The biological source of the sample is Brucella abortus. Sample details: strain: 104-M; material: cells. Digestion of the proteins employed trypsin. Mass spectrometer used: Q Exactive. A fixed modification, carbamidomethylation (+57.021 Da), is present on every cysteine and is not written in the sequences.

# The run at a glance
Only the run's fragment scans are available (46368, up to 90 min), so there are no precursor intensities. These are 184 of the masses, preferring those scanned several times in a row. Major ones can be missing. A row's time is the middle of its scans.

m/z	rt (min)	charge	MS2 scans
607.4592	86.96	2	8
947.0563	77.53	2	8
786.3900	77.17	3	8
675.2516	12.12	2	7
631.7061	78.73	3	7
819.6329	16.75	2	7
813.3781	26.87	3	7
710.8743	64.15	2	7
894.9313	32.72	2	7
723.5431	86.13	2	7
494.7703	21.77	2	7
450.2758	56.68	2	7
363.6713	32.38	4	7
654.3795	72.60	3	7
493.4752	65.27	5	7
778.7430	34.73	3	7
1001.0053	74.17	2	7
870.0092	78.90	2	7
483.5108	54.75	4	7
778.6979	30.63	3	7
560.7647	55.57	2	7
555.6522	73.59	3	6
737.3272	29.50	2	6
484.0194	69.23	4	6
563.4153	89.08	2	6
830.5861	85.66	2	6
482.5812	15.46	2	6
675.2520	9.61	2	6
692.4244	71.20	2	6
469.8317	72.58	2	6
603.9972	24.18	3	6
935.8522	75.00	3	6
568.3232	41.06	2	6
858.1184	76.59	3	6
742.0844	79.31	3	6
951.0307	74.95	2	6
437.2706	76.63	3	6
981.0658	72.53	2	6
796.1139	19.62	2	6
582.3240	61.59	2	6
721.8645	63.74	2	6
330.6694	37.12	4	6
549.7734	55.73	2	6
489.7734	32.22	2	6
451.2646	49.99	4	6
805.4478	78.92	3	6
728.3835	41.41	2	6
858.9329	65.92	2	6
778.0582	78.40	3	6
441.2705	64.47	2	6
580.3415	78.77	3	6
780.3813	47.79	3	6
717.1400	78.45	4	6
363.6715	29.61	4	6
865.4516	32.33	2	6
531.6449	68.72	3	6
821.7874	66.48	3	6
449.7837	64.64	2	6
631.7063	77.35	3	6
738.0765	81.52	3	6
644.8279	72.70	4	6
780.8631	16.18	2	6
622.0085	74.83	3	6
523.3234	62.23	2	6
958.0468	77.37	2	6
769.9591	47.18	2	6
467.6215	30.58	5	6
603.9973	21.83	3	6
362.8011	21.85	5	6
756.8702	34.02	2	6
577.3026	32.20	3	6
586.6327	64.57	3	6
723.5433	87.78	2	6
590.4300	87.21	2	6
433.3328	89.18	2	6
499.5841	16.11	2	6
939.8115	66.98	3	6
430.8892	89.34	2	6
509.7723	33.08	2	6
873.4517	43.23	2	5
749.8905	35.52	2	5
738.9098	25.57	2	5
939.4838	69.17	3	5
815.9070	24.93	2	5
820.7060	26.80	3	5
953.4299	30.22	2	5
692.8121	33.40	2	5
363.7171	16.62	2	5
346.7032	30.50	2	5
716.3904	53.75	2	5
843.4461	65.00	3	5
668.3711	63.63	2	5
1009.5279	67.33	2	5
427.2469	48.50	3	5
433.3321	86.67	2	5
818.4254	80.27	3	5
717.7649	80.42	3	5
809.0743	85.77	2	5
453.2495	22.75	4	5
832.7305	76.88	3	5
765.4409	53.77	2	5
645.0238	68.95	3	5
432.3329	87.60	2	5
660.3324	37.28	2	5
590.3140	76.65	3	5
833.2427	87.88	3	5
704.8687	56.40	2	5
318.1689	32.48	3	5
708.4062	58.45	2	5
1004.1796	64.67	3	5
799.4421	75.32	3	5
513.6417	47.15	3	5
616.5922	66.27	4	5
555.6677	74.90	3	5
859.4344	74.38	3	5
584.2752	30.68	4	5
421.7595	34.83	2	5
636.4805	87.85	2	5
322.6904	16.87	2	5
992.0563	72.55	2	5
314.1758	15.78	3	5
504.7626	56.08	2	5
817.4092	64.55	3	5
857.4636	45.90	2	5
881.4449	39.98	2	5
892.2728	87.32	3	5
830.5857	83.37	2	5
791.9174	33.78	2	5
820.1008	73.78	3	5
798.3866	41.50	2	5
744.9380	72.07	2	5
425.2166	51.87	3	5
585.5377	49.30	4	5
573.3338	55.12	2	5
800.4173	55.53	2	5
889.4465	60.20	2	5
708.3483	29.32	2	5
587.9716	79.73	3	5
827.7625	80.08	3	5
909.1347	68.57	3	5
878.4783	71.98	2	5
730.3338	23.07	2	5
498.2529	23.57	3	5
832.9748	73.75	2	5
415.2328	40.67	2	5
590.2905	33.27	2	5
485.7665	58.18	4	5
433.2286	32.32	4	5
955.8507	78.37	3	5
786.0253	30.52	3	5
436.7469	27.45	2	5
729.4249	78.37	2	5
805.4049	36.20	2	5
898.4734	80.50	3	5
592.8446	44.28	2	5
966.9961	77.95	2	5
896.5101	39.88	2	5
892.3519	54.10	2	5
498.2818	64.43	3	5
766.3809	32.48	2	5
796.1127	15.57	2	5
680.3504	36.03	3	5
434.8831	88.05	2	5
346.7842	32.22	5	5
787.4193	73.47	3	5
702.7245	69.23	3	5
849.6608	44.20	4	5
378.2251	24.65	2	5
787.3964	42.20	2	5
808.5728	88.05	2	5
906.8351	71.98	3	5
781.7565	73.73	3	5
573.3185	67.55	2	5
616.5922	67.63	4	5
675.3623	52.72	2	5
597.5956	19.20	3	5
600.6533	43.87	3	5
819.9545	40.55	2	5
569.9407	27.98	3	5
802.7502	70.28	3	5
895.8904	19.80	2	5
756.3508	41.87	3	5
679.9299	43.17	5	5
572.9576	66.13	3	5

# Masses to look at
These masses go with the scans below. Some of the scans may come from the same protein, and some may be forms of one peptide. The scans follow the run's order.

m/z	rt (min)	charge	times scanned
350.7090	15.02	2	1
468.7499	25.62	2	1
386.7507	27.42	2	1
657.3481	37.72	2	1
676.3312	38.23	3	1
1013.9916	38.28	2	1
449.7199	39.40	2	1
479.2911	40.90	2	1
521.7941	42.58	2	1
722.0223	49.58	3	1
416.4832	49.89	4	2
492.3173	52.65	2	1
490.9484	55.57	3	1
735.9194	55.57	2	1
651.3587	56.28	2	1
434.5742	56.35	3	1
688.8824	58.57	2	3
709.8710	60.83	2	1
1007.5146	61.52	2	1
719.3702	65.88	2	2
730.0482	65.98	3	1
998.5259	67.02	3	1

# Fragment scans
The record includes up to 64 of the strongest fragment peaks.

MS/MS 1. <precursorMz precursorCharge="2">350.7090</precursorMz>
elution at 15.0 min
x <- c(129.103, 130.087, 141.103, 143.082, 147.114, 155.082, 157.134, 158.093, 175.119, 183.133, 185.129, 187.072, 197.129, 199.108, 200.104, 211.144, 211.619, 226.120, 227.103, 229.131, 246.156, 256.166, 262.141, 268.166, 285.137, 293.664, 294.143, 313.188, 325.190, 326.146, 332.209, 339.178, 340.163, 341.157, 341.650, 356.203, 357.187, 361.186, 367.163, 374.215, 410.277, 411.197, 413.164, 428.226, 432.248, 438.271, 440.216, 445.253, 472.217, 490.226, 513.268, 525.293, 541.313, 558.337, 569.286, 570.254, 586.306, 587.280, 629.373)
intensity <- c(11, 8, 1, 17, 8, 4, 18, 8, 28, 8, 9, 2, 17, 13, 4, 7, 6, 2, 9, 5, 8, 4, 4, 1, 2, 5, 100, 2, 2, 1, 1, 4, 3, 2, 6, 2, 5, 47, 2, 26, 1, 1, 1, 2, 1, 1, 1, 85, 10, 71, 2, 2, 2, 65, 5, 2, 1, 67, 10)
What each peak is: b(2) = 143.082 | y(1)-NH3 = 158.093 | y(1) = 175.119 | y(2)-NH3 = 229.131 | y(2) = 246.156 | b(3) = 256.166 | int LAQ = 313.188 | y(3)-H2O = 356.203 | y(3)-NH3 = 357.187 | y(3) = 374.215 | y(4)-NH3 = 428.226 | y(4) = 445.253 | y(5)-NH3 = 541.313 | y(5) = 558.337 | y(6) = 629.373
Top candidate: AALAQAR (0.99)
From: mannose-1-phosphate guanylyltransferase (BruAb2_0834, Q577F7)

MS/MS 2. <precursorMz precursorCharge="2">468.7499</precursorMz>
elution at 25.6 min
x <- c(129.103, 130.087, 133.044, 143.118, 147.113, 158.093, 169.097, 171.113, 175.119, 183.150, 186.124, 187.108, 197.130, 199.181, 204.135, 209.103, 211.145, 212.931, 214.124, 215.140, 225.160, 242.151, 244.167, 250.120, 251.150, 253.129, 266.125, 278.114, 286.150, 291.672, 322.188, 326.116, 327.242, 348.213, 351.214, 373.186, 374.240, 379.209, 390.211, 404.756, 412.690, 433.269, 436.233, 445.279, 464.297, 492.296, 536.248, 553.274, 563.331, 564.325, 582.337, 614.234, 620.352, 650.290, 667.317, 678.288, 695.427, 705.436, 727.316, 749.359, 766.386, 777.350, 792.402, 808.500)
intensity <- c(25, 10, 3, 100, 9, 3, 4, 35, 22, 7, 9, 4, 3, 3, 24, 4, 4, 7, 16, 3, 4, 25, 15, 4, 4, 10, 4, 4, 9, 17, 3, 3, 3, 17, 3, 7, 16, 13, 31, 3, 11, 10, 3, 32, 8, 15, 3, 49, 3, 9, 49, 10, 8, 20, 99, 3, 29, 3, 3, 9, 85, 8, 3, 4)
What each peak is: a(2) = 143.118 | y(1)-NH3 = 158.093 | b(2) = 171.113 | y(1) = 175.119 | int NY-CO = 250.120 | int NY = 278.114 | y(2)-NH3 = 286.150 | y(3)-NH3 = 373.186 | y(3) = 390.211 | y(4)-NH3 = 536.248 | y(4) = 553.274 | y(5)-NH3 = 650.290 | y(5) = 667.317 | y(6)-NH3 = 749.359 | y(6) = 766.386
Top candidate: GIVNYSQR (0.99)
From: Sugar isomerase, KpsF/GutQ (BruAb2_0073, Q57A10)
Apparently also in the isolation window: AGIIHAGIGK (2+, m/z 468.79): y(1) = 147.113 | y(2) = 204.135 | b(3) = 242.151 | y(4) = 374.240 | y(5) = 445.279 | b(5) = 492.296 | b(6) = 563.331 | y(6) = 582.337 | b(7) = 620.352

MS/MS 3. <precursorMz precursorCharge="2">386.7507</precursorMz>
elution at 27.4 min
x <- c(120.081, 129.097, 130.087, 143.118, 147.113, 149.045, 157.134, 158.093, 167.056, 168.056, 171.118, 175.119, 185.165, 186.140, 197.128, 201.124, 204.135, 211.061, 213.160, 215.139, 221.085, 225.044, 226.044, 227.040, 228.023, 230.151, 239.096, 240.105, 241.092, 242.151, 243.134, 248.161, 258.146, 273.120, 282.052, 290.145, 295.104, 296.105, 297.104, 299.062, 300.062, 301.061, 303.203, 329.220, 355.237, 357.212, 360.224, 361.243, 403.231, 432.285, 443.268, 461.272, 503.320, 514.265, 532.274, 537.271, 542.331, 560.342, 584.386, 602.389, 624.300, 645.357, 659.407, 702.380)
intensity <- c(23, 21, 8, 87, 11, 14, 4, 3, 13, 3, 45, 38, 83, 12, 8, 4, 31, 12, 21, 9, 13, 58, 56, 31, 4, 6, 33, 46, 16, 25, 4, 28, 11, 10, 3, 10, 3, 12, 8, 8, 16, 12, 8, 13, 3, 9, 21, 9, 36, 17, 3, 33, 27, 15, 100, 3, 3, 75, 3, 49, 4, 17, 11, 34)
What each peak is: y(1)-NH3 = 130.087 | y(1) = 147.113 | a(2) = 185.165 | y(2) = 204.135 | b(2) = 213.160 | int VTG = 258.146 | y(3) = 303.203 | int VVTG = 357.212 | y(4) = 360.224 | y(5)-H2O = 443.268 | y(5) = 461.272 | y(6)-H2O = 542.331 | y(6) = 560.342 | y(7) = 659.407
Top candidate: LVVTGVGK (0.99)
From: Sugar isomerase, KpsF/GutQ (BruAb2_0073, Q57A10)
Apparently also in the isolation window: AGIEIDR (2+, m/z 387.21): y(1) = 175.119 | b(3) = 242.151 | y(2) = 290.145 | y(3) = 403.231 | y(4) = 532.274 | y(5) = 645.357 | y(6) = 702.380

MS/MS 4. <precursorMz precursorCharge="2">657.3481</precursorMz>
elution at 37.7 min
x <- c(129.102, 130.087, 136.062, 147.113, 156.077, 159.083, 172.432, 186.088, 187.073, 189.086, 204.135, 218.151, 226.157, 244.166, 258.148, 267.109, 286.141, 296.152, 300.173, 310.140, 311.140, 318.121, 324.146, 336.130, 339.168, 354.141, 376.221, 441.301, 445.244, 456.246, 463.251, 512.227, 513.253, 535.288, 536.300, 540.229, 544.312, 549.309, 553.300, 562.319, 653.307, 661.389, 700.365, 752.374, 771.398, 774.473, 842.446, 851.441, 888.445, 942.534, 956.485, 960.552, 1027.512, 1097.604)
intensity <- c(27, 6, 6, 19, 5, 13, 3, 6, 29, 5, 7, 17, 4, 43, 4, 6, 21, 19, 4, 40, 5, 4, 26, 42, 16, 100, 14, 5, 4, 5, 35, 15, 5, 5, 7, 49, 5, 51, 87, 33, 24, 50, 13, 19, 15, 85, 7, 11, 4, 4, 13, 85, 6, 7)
What each peak is: y(1)-H2O = 129.102 | y(1)-NH3 = 130.087 | y(1) = 147.113 | a(2) = 189.086 | y(2) = 218.151 | int EH = 267.109 | int HW-CO = 296.152 | int WI = 300.173 | int HW = 324.146 | b(3)-H2O = 336.130 | b(3) = 354.141 | y(4) = 376.221 | y(5)-H2O = 445.244 | y(5) = 463.251 | int HWIV = 536.300 | y(6)-H2O = 544.312 | y(10)²⁺ = 549.309 | y(6) = 562.319 | b(5) = 653.307 | y(7) = 661.389 | b(6) = 752.374 | y(8) = 774.473 | b(7) = 851.441 | y(9)-H2O = 942.534 | y(9) = 960.552 | y(10) = 1097.604
Top candidate: SEHWIVVSGTAK (0.99)
From: mannose-1-phosphate guanylyltransferase (BruAb2_0834, Q577F7)
Apparently also in the isolation window: GEVANAAFPPDPK (2+, m/z 656.83): b(2) = 187.073 | y(2) = 244.166 | b(3) = 286.141 | y(4) = 456.246 | y(5) = 553.300 | y(6) = 700.365 | y(8) = 842.446 | y(9) = 956.485

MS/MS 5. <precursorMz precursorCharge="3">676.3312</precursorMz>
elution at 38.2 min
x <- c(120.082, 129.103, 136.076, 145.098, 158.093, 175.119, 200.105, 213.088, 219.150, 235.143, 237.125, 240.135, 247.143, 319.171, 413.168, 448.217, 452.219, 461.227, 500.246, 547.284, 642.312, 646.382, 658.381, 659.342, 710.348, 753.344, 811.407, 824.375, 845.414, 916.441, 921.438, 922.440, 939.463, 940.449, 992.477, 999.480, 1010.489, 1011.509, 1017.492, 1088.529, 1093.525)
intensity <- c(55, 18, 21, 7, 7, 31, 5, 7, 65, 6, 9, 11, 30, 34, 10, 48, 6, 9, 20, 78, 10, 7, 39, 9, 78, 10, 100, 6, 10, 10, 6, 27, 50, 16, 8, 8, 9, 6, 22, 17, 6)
What each peak is: F immonium = 120.082 | Y immonium = 136.076 | y(1)-NH3 = 158.093 | y(1) = 175.119 | int AQ = 200.105 | int PD = 213.088 | a(2) = 219.150 | b(2) = 247.143 | y(3) = 319.171 | int PDEA = 413.168 | y(4) = 448.217 | y(8)-H2O²⁺ = 461.227 | b(9)-H2O²⁺ = 500.246 | y(5) = 547.284 | y(6) = 710.348 | y(14)-H2O²⁺ = 753.344 | y(7) = 811.407 | b(7) = 845.414 | b(8) = 916.441 | y(8)-H2O = 921.438 | y(8)-NH3 = 922.440 | y(8) = 939.463 | y(17)²⁺ = 940.449 | y(9)-H2O = 992.477 | b(9)-H2O = 999.480 | y(9) = 1010.489 | b(9) = 1017.492 | b(10) = 1088.529 | y(10)-H2O = 1093.525
Top candidate: FVEKPDEATAQTYVESGR (0.99)
From: mannose-1-phosphate guanylyltransferase (BruAb2_0834, Q577F7)

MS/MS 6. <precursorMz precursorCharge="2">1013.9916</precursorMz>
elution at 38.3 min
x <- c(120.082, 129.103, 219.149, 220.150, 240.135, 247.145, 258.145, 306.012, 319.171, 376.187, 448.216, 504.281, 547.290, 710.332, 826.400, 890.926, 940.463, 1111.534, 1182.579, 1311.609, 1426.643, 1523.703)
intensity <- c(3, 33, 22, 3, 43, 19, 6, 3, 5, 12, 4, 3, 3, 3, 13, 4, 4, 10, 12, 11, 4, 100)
The same neutral mass as scan 5, in a different charge state and at about the same time. The peaks in common include that scan's b(2), y(3), y(4), y(5) and y(17)²⁺.
What each peak is: F immonium = 120.082 | a(2) = 219.149 | int EK-H2O = 240.135 | b(2) = 247.145 | int EK = 258.145 | y(3) = 319.171 | b(3) = 376.187 | y(4) = 448.216 | b(4) = 504.281 | y(5) = 547.290 | y(15)²⁺ = 826.400 | y(16)²⁺ = 890.926 | y(17)²⁺ = 940.463 | y(10) = 1111.534 | y(11) = 1182.579 | y(12) = 1311.609 | y(13) = 1426.643 | y(14) = 1523.703
Top candidate: FVEKPDEATAQTYVESGR (0.99)
From: mannose-1-phosphate guanylyltransferase (BruAb2_0834, Q577F7)

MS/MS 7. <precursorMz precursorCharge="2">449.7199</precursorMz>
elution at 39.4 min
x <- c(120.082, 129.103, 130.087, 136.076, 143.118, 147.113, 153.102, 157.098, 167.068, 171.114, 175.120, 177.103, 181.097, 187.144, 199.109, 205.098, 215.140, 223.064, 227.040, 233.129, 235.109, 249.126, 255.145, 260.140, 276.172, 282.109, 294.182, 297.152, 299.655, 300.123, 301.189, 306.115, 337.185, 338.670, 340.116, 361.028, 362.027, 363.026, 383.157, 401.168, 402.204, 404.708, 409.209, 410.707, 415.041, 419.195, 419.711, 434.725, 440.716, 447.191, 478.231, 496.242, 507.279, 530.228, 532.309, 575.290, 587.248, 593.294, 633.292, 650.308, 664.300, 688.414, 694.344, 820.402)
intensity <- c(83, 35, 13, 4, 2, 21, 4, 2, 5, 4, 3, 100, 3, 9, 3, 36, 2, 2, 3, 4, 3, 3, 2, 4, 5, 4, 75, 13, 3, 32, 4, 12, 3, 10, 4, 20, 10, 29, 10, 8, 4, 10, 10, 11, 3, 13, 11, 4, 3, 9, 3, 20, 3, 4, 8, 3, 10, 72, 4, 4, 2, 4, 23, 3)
What each peak is: F immonium = 120.082 | y(1)-H2O = 129.103 | y(1)-NH3 = 130.087 | y(1) = 147.113 | int TP-CO = 171.114 | a(2) = 177.103 | int TP-H2O = 181.097 | int TP = 199.109 | b(2) = 205.098 | int FT = 249.126 | y(2)-H2O = 276.172 | y(2) = 294.182 | y(5)²⁺ = 297.152 | y(6)-H2O²⁺ = 338.670 | int TPSD = 401.168 | y(3) = 409.209 | parent-H2O²⁺ = 440.716 | int PSDF = 447.191 | y(4)-H2O = 478.231 | y(4) = 496.242 | b(6)-H2O = 587.248 | y(5) = 593.294 | y(6) = 694.344
Top candidate: GFTPSDFK (0.99)
From: Sugar isomerase, KpsF/GutQ (BruAb2_0073, Q57A10)

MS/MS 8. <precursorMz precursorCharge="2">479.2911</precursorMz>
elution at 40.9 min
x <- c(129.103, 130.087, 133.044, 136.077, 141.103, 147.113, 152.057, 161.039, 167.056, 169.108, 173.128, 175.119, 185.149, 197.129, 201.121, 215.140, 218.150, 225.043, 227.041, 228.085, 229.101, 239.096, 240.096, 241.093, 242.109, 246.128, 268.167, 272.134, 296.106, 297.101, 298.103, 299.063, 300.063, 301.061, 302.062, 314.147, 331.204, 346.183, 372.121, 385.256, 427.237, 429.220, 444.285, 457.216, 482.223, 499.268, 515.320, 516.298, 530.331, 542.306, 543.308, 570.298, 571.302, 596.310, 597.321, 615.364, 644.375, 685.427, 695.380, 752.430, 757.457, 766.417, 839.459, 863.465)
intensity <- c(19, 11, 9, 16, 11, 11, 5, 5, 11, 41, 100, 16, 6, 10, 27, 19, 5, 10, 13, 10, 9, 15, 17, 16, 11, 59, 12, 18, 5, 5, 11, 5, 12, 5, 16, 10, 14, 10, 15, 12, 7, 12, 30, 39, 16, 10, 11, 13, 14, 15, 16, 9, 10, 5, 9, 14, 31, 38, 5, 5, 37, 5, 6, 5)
What each peak is: y(1)-H2O = 129.103 | y(1)-NH3 = 130.087 | y(1) = 147.113 | a(2) = 173.128 | b(2) = 201.121 | y(2) = 218.150 | int NAQ = 314.147 | y(5) = 530.331 | y(6) = 644.375 | y(7) = 757.457
Top candidate: SLLNAQLAK (0.85)
From: Septum formation initiator family protein (BruAb1_1136, Q57D09)
Apparently also in the isolation window: LEPVSASHVMPIR (3+, m/z 479.26): y(1) = 175.119 | y(3) = 385.256 | y(4) = 516.298 | b(6) = 597.321 | y(5) = 615.364 | y(6) = 752.430 | y(7) = 839.459

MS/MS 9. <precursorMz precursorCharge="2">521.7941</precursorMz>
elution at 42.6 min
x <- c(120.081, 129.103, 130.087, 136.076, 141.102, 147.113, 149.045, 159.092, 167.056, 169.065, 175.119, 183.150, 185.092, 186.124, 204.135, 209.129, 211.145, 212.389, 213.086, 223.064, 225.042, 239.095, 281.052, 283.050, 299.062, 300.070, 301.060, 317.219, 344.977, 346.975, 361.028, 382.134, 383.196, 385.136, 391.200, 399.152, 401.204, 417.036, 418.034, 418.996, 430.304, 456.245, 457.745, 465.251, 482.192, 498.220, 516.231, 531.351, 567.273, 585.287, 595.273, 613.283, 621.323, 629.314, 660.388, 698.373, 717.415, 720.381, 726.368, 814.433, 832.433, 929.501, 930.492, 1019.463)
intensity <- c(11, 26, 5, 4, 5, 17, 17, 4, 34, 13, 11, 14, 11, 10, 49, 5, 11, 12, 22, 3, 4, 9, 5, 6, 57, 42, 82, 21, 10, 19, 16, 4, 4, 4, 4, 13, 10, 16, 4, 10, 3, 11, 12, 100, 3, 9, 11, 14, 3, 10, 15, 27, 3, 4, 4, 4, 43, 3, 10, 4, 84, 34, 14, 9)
What each peak is: y(1)-H2O = 129.103 | y(1)-NH3 = 130.087 | y(1) = 147.113 | a(2) = 183.150 | int PD-CO = 185.092 | y(2)-H2O = 186.124 | y(2) = 204.135 | b(2) = 211.145 | int PD = 213.086 | y(3) = 317.219 | b(4) = 383.196 | int PDGE = 399.152 | int GETL = 401.204 | y(4) = 430.304 | y(9)-H2O²⁺ = 456.245 | y(9)²⁺ = 465.251 | y(5) = 531.351 | a(6) = 585.287 | b(6)-H2O = 595.273 | b(6) = 613.283 | y(6) = 660.388 | a(7) = 698.373 | y(7) = 717.415 | b(7) = 726.368 | y(8)-H2O = 814.433 | y(8) = 832.433 | y(9) = 929.501
Top candidate: LPDGETLIGK (0.99)
From: mannose-1-phosphate guanylyltransferase (BruAb2_0834, Q577F7)

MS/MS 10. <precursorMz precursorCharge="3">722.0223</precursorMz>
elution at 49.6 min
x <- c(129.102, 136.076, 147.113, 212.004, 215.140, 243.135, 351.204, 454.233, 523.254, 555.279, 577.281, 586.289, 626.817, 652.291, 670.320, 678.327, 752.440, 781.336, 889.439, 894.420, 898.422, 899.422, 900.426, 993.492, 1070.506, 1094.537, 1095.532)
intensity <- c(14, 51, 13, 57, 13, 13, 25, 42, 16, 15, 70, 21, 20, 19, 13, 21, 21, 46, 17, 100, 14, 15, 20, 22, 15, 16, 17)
What each peak is: y(1)-H2O = 129.102 | Y immonium = 136.076 | y(1) = 147.113 | int LE-CO = 215.140 | int LE = 243.135 | y(3) = 351.204 | b(8)²⁺ = 454.233 | y(5) = 523.254 | b(10)-H2O²⁺ = 577.281 | b(10)²⁺ = 586.289 | b(11)-H2O²⁺ = 626.817 | y(6) = 652.291 | y(7) = 781.336 | b(8)-H2O = 889.439 | y(8) = 894.420 | b(16)-H2O²⁺ = 898.422 | y(9) = 993.492 | b(9) = 1070.506 | y(10) = 1094.537 | y(10)+i = 1095.532
Top candidate: TAHRPWGTYTVLEEGDGFK (0.99)
From: mannose-1-phosphate guanylyltransferase (BruAb2_0834, Q577F7)

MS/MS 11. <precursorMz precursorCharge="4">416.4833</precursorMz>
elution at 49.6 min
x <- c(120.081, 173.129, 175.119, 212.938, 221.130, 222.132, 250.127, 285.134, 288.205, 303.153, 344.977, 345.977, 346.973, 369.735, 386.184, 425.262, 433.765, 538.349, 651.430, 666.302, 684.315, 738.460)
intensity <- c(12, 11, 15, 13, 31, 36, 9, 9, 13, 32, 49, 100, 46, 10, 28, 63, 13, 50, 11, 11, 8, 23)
What each peak is: F immonium = 120.081 | y(1) = 175.119 | a(2) = 221.130 | int FH = 285.134 | y(2) = 288.205 | y(6)²⁺ = 369.735 | b(3) = 386.184 | y(3) = 425.262 | y(8)²⁺ = 433.765 | y(4) = 538.349 | y(5) = 651.430 | b(7)-H2O = 666.302 | b(7) = 684.315 | y(6) = 738.460
Top candidate: TFHPGGSLGASLIHIR (0.99)
From: Sugar isomerase, KpsF/GutQ (BruAb2_0073, Q57A10)

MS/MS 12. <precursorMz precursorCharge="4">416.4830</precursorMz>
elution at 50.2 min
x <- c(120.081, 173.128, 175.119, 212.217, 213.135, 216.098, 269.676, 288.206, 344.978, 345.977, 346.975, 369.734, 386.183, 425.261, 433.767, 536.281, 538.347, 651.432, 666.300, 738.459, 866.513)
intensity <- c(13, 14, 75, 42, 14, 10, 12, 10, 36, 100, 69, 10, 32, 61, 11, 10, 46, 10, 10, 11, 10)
Same precursor as scan 11. Shared peaks include that scan's y(1), y(2), y(3), y(4), y(5), y(6), y(6)²⁺ and y(8)²⁺.
What each peak is: F immonium = 120.081 | y(1) = 175.119 | y(3)²⁺ = 213.135 | int GAS = 216.098 | y(4)²⁺ = 269.676 | y(2) = 288.206 | y(6)²⁺ = 369.734 | b(3) = 386.183 | y(3) = 425.261 | y(8)²⁺ = 433.767 | y(4) = 538.347 | y(5) = 651.432 | b(7)-H2O = 666.300 | y(6) = 738.459 | y(8) = 866.513
Top candidate: TFHPGGSLGASLIHIR (0.99)
From: Sugar isomerase, KpsF/GutQ (BruAb2_0073, Q57A10)

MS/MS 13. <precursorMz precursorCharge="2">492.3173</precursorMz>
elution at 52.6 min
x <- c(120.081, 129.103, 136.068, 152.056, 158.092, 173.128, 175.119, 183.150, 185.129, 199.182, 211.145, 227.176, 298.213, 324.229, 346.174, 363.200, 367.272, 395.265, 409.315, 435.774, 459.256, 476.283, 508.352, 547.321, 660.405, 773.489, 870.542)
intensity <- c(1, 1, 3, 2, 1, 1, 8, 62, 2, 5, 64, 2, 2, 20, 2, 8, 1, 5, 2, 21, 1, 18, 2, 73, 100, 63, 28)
What each peak is: y(1)-NH3 = 158.092 | y(1) = 175.119 | a(2) = 183.150 | int IA = 185.129 | int LI-CO = 199.182 | b(2) = 211.145 | int LI = 227.176 | int LIA = 298.213 | b(3) = 324.229 | y(3)-NH3 = 346.174 | y(3) = 363.200 | int PLIA = 395.265 | y(8)²⁺ = 435.774 | y(4)-NH3 = 459.256 | y(4) = 476.283 | b(5) = 508.352 | y(5) = 547.321 | y(6) = 660.405 | y(7) = 773.489 | y(8) = 870.542
Top candidate: IPLIAITSR (0.99)
From: Sugar isomerase, KpsF/GutQ (BruAb2_0073, Q57A10)

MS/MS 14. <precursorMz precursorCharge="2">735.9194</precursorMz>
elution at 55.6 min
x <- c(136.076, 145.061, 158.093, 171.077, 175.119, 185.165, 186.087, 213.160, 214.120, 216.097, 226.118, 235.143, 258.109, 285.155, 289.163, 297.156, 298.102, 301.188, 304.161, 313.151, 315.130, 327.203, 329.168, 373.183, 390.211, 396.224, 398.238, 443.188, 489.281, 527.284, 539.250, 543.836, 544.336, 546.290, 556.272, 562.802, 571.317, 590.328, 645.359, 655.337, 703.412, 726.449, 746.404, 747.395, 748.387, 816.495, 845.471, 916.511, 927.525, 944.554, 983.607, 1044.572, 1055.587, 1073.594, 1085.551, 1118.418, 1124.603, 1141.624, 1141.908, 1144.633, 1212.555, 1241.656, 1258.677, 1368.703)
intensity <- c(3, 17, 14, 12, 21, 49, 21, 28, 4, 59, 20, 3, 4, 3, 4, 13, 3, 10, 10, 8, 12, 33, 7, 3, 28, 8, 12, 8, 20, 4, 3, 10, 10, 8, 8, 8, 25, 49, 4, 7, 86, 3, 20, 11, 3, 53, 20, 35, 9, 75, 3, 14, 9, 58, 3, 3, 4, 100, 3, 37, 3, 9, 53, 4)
What each peak is: y(1)-NH3 = 158.093 | y(1) = 175.119 | a(2) = 185.165 | int NA = 186.087 | b(2) = 213.160 | int VN = 214.120 | int EQ = 258.109 | int VNA = 285.155 | y(2) = 289.163 | int NAE = 315.130 | b(3) = 327.203 | y(3)-NH3 = 373.183 | y(3) = 390.211 | b(4) = 398.238 | int NAEQ = 443.188 | y(4) = 489.281 | b(5) = 527.284 | y(5) = 590.328 | b(6) = 655.337 | y(6) = 703.412 | y(7) = 816.495 | y(8)-NH3 = 927.525 | y(8) = 944.554 | y(9)-H2O = 1055.587 | y(9) = 1073.594 | y(10) = 1144.633 | y(11)-NH3 = 1241.656 | y(11) = 1258.677
Top candidate: LVNAEQILTVTNR (0.99)
From: mannose-1-phosphate guanylyltransferase (BruAb2_0834, Q577F7)
Apparently also in the isolation window: SGALPQAVTVLEER (2+, m/z 735.40): b(2) = 145.061 | b(3) = 216.097 | y(2) = 304.161 | y(4) = 546.290 | y(5) = 645.359 | y(6) = 746.404 | y(7) = 845.471 | y(8) = 916.511 | y(9) = 1044.572 | y(10) = 1141.624

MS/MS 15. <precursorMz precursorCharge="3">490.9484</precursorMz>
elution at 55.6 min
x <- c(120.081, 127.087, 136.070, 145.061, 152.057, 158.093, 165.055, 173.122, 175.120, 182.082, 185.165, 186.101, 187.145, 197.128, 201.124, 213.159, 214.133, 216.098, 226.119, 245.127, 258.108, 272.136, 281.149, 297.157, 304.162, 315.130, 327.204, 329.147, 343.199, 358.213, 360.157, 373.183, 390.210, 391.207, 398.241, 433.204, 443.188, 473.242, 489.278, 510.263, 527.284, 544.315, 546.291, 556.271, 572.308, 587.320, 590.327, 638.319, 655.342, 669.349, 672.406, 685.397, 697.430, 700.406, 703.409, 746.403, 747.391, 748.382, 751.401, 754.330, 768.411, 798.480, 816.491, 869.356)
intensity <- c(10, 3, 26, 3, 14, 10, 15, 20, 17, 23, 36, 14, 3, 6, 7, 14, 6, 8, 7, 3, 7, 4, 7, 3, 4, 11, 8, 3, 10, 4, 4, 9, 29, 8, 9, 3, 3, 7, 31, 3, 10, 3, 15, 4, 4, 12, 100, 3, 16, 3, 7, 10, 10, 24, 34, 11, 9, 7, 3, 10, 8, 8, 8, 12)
The same neutral mass as scan 14, at another charge and at about the same time. Shared peaks include that scan's b(5), b(6), y(1), y(3), y(4), y(5), y(6) and y(7).
What each peak is: y(1)-NH3 = 158.093 | y(1) = 175.120 | a(2) = 185.165 | int TV = 201.124 | b(2) = 213.159 | int TN = 216.098 | int EQ = 258.108 | y(2)-NH3 = 272.136 | int NAE = 315.130 | b(3) = 327.204 | int AEQ = 329.147 | y(3)-NH3 = 373.183 | y(3) = 390.210 | b(4) = 398.241 | int NAEQ = 443.188 | y(4) = 489.278 | b(5)-NH3 = 510.263 | b(5) = 527.284 | y(5) = 590.327 | b(6)-NH3 = 638.319 | b(6) = 655.342 | y(6)-H2O = 685.397 | y(6) = 703.409 | b(7)-NH3 = 751.401 | y(7)-H2O = 798.480 | y(7) = 816.491
Top candidate: LVNAEQILTVTNR (0.99)
From: mannose-1-phosphate guanylyltransferase (BruAb2_0834, Q577F7)

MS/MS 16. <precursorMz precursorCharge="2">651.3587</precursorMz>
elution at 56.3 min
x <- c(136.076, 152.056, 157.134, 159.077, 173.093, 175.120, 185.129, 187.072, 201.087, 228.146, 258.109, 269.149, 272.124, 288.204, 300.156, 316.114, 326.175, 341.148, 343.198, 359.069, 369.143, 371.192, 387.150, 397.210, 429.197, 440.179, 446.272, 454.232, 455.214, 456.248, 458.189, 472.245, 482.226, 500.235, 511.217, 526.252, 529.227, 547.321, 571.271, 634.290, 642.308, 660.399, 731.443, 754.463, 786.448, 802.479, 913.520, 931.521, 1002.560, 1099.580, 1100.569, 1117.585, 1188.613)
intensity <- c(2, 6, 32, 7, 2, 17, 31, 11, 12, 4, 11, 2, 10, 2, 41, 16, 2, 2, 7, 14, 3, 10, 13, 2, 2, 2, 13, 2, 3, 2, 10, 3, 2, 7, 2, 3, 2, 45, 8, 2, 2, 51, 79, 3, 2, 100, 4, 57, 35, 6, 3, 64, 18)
What each peak is: a(2) = 157.134 | int SA = 159.077 | int AE-CO = 173.093 | y(1) = 175.120 | b(2) = 185.129 | int AD = 187.072 | int AE = 201.087 | int ADA = 258.109 | int AEA = 272.124 | y(2) = 288.204 | b(3) = 300.156 | int DAE = 316.114 | a(4) = 343.198 | b(4) = 371.192 | int ADAE = 387.150 | y(4) = 446.272 | b(5)-H2O = 482.226 | b(5) = 500.235 | y(5) = 547.321 | b(6) = 571.271 | b(7) = 642.308 | y(6) = 660.399 | y(7) = 731.443 | y(8) = 802.479 | y(9)-H2O = 913.520 | y(9) = 931.521 | y(10) = 1002.560 | y(11)-H2O = 1099.580 | y(11)-NH3 = 1100.569 | y(11) = 1117.585 | y(12) = 1188.613
Top candidate: LADAEAAITSALR (0.99)
From: Sugar isomerase, KpsF/GutQ (BruAb2_0073, Q57A10)

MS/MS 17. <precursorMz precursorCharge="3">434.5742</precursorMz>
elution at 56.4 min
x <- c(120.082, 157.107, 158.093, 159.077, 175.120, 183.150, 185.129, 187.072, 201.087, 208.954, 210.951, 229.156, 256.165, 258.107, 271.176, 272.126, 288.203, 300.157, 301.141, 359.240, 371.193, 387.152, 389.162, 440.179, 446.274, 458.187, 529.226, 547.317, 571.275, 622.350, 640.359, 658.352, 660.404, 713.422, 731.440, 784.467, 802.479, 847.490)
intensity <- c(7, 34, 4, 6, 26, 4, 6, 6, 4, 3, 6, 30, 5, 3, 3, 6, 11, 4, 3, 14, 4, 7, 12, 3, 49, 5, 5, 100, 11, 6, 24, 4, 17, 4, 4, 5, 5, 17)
Same neutral mass as scan 16, in a different charge state and at about the same time. Shared peaks include that scan's b(6), y(1), y(2), y(4), y(5), y(6), y(7) and y(8).
What each peak is: y(1)-H2O = 157.107 | y(1)-NH3 = 158.093 | int SA = 159.077 | y(1) = 175.120 | b(2) = 185.129 | int AD = 187.072 | int AE = 201.087 | int AAI = 256.165 | int ADA = 258.107 | y(2)-NH3 = 271.176 | int AEA = 272.126 | y(2) = 288.203 | b(3) = 300.157 | y(3) = 359.240 | b(4) = 371.193 | int ADAE = 387.152 | y(4) = 446.274 | y(5) = 547.317 | b(6) = 571.275 | y(6) = 660.404 | y(7)-H2O = 713.422 | y(7) = 731.440 | y(8)-H2O = 784.467 | y(8) = 802.479
Top candidate: LADAEAAITSALR (0.99)
From: Sugar isomerase, KpsF/GutQ (BruAb2_0073, Q57A10)

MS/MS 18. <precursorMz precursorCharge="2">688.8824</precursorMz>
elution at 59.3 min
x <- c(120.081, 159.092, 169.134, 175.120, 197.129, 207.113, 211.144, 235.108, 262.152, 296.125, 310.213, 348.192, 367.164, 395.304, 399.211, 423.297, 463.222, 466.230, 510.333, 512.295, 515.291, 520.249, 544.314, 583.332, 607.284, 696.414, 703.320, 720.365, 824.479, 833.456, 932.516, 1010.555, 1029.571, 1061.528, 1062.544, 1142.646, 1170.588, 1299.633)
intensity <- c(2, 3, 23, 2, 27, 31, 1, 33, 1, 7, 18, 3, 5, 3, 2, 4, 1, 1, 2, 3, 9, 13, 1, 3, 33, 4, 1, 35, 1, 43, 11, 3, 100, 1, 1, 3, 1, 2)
What each peak is: F immonium = 120.081 | int PV-CO = 169.134 | y(1) = 175.120 | int PV = 197.129 | a(2) = 207.113 | int IP = 211.144 | b(2) = 235.108 | y(2) = 262.152 | int IPV = 310.213 | b(3) = 348.192 | int IPVI = 423.297 | y(5) = 463.222 | int PVIIS = 510.333 | y(11)²⁺ = 515.291 | y(6) = 520.249 | b(5) = 544.314 | y(7) = 607.284 | y(8) = 720.365 | y(9) = 833.456 | y(10) = 932.516 | y(11) = 1029.571 | y(12) = 1142.646
Top candidate: SFIPVIISGGSGSR (0.99)
From: mannose-1-phosphate guanylyltransferase (BruAb2_0834, Q577F7)

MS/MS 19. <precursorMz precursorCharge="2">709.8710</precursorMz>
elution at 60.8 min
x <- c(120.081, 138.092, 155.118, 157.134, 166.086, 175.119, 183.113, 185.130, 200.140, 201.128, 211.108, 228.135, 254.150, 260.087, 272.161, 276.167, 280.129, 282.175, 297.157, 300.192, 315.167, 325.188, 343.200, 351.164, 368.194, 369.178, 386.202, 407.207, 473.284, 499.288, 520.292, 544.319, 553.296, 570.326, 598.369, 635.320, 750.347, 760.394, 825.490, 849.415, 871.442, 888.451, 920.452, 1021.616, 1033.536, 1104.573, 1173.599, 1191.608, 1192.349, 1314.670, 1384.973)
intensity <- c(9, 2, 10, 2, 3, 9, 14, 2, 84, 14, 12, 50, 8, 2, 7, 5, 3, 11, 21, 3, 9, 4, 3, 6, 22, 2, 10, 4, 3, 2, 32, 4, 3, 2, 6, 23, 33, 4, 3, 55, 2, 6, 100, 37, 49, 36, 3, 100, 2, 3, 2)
What each peak is: int AL-CO = 157.134 | y(1) = 175.119 | int AL = 185.130 | a(2) = 200.140 | b(2)-NH3 = 211.108 | b(2) = 228.135 | int LSA-H2O = 254.150 | int LSA = 272.161 | y(2) = 276.167 | b(3)-H2O = 297.157 | b(3) = 315.167 | int SALA = 343.200 | b(4)-H2O = 368.194 | b(4)-NH3 = 369.178 | b(4) = 386.202 | y(3) = 407.207 | b(5) = 499.288 | y(4) = 520.292 | b(6)-NH3 = 553.296 | b(6) = 570.326 | y(5) = 635.320 | y(6) = 750.347 | y(7) = 849.415 | y(8) = 920.452 | y(9) = 1033.536 | y(10) = 1104.573 | y(11)-H2O = 1173.599 | y(11) = 1191.608
Top candidate: NLSALAVDDIMTR (0.99)
From: Sugar isomerase, KpsF/GutQ (BruAb2_0073, Q57A10)
Apparently also in the isolation window: LSVVPVQVPALAAR (2+, m/z 710.44): b(3) = 300.192 | y(6) = 598.369 | y(8) = 825.490 | y(10) = 1021.616

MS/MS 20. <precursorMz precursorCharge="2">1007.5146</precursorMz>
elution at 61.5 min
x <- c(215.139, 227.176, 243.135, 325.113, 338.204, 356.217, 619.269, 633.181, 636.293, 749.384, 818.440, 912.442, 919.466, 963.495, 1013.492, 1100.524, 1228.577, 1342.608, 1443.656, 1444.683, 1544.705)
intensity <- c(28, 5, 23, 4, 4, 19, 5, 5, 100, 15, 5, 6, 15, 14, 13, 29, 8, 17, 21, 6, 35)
What each peak is: a(2) = 215.139 | int IL = 227.176 | b(2) = 243.135 | b(3)-H2O = 338.204 | b(3) = 356.217 | y(5)-NH3 = 619.269 | y(5) = 636.293 | y(6) = 749.384 | y(7) = 912.442 | y(8) = 1013.492 | y(9) = 1100.524 | y(10) = 1228.577 | y(11) = 1342.608 | y(12) = 1443.656 | y(13) = 1544.705
Top candidate: EILLTTNQSTYIPCGFR picked at isotope +1 (0.99)
From: mannose-1-phosphate guanylyltransferase (BruAb2_0834, Q577F7)

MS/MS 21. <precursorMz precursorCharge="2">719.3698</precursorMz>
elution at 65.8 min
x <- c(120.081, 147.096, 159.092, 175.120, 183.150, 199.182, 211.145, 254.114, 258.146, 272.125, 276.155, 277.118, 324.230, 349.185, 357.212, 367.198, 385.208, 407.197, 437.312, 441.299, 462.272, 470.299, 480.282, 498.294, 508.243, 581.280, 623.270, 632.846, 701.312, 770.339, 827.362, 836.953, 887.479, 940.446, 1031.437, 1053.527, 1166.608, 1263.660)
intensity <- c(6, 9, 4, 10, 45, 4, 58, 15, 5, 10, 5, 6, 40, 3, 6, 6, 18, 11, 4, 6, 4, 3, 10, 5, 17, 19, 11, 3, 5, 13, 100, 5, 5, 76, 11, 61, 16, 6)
What each peak is: none made
Top candidate: unidentified

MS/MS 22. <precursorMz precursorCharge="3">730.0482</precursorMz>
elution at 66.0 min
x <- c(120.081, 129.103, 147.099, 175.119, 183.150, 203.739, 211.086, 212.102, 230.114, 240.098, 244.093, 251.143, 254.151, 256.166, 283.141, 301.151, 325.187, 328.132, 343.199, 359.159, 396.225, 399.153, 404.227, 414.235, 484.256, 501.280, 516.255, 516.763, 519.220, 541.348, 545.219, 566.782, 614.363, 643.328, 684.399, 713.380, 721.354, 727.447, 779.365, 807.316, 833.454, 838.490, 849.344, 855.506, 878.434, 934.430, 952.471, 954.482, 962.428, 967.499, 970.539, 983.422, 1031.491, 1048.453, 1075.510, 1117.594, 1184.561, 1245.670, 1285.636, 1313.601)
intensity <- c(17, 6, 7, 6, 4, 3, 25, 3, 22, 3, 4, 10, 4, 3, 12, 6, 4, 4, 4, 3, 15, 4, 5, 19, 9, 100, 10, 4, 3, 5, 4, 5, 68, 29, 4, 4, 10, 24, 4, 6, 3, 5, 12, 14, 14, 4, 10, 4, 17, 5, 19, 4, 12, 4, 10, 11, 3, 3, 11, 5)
What each peak is: none made
Top candidate: not identified

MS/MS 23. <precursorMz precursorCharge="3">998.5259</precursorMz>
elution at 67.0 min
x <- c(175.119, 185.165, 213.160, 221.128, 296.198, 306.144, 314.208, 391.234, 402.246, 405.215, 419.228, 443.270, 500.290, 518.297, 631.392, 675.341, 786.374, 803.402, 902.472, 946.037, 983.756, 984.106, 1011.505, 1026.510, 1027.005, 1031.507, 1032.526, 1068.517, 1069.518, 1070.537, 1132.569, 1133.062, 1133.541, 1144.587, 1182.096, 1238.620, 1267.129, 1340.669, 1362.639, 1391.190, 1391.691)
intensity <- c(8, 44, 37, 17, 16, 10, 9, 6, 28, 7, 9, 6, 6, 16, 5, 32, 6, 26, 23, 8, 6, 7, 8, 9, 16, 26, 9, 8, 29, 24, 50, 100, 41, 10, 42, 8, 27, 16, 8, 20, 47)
What each peak is: y(1) = 175.119 | a(2) = 185.165 | b(2) = 213.160 | b(3)-H2O = 296.198 | int TFG = 306.144 | b(3) = 314.208 | y(3) = 402.246 | int VTFG = 405.215 | int TFGI = 419.228 | b(4)-H2O = 443.270 | b(5)-H2O = 500.290 | b(5) = 518.297 | b(6) = 631.392 | y(6) = 675.341 | y(7)-NH3 = 786.374 | y(7) = 803.402 | y(8) = 902.472 | y(18)²⁺ = 1026.510 | y(18)²⁺+i = 1027.005 | y(9) = 1031.507 | y(10) = 1144.587 | y(21)²⁺ = 1182.096 | y(22)²⁺ = 1238.620 | y(23)²⁺ = 1267.129 | y(24)²⁺ = 1340.669 | y(25)²⁺ = 1391.190 | y(25)²⁺+i = 1391.691
Top candidate: IVTFGIVPDRPETGFGYIEVQGTDVQR (0.90)
From: mannose-1-phosphate guanylyltransferase (BruAb2_0834, Q577F7)

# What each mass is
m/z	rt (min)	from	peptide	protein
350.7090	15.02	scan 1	AALAQAR	mannose-1-phosphate guanylyltransferase (Q577F7)
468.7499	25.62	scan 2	GIVNYSQR	Sugar isomerase, KpsF/GutQ (Q57A10)
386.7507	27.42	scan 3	LVVTGVGK	Sugar isomerase, KpsF/GutQ (Q57A10)
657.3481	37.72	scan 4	SEHWIVVSGTAK	mannose-1-phosphate guanylyltransferase (Q577F7)
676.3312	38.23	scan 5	FVEKPDEATAQTYVESGR	mannose-1-phosphate guanylyltransferase (Q577F7)
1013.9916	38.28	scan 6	FVEKPDEATAQTYVESGR	mannose-1-phosphate guanylyltransferase (Q577F7)
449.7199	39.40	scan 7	GFTPSDFK	Sugar isomerase, KpsF/GutQ (Q57A10)
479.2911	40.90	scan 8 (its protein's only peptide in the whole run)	SLLNAQLAK	Septum formation initiator family protein (Q57D09) (rests on one peptide)
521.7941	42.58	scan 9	LPDGETLIGK	mannose-1-phosphate guanylyltransferase (Q577F7)
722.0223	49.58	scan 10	TAHRPWGTYTVLEEGDGFK	mannose-1-phosphate guanylyltransferase (Q577F7)
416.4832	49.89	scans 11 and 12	TFHPGGSLGASLIHIR	Sugar isomerase, KpsF/GutQ (Q57A10)
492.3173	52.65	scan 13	IPLIAITSR	Sugar isomerase, KpsF/GutQ (Q57A10)
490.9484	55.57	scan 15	LVNAEQILTVTNR	mannose-1-phosphate guanylyltransferase (Q577F7)
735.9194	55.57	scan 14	LVNAEQILTVTNR	mannose-1-phosphate guanylyltransferase (Q577F7)
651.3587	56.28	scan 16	LADAEAAITSALR	Sugar isomerase, KpsF/GutQ (Q57A10)
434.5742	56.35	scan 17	LADAEAAITSALR	Sugar isomerase, KpsF/GutQ (Q57A10)
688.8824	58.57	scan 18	SFIPVIISGGSGSR	mannose-1-phosphate guanylyltransferase (Q577F7)
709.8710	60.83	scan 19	NLSALAVDDIMTR	Sugar isomerase, KpsF/GutQ (Q57A10)
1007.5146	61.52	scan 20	EILLTTNQSTYIPCGFR picked at isotope +1	mannose-1-phosphate guanylyltransferase (Q577F7)
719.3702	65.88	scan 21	unknown	-
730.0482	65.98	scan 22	unknown	-
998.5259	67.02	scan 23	IVTFGIVPDRPETGFGYIEVQGTDVQR	mannose-1-phosphate guanylyltransferase (Q577F7)

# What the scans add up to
- Scans 1, 4, 5, 6, 9, 10, 14, 15, 18, 20 and 23: 9 peptides of mannose-1-phosphate guanylyltransferase (BruAb2_0834, Q577F7). These scans cover residues 2-15, 31-40, 48-60, 143-187, 219-225, 361-379, 400-411 and 418-434 of its 471 residues.
- Scans 2, 3, 7, 11, 12, 13, 16, 17 and 19: 7 peptides of Sugar isomerase, KpsF/GutQ (BruAb2_0073, Q57A10). These scans cover residues 10-22, 60-67, 122-129, 132-140, 191-214 and 272-284 of its 333 residues.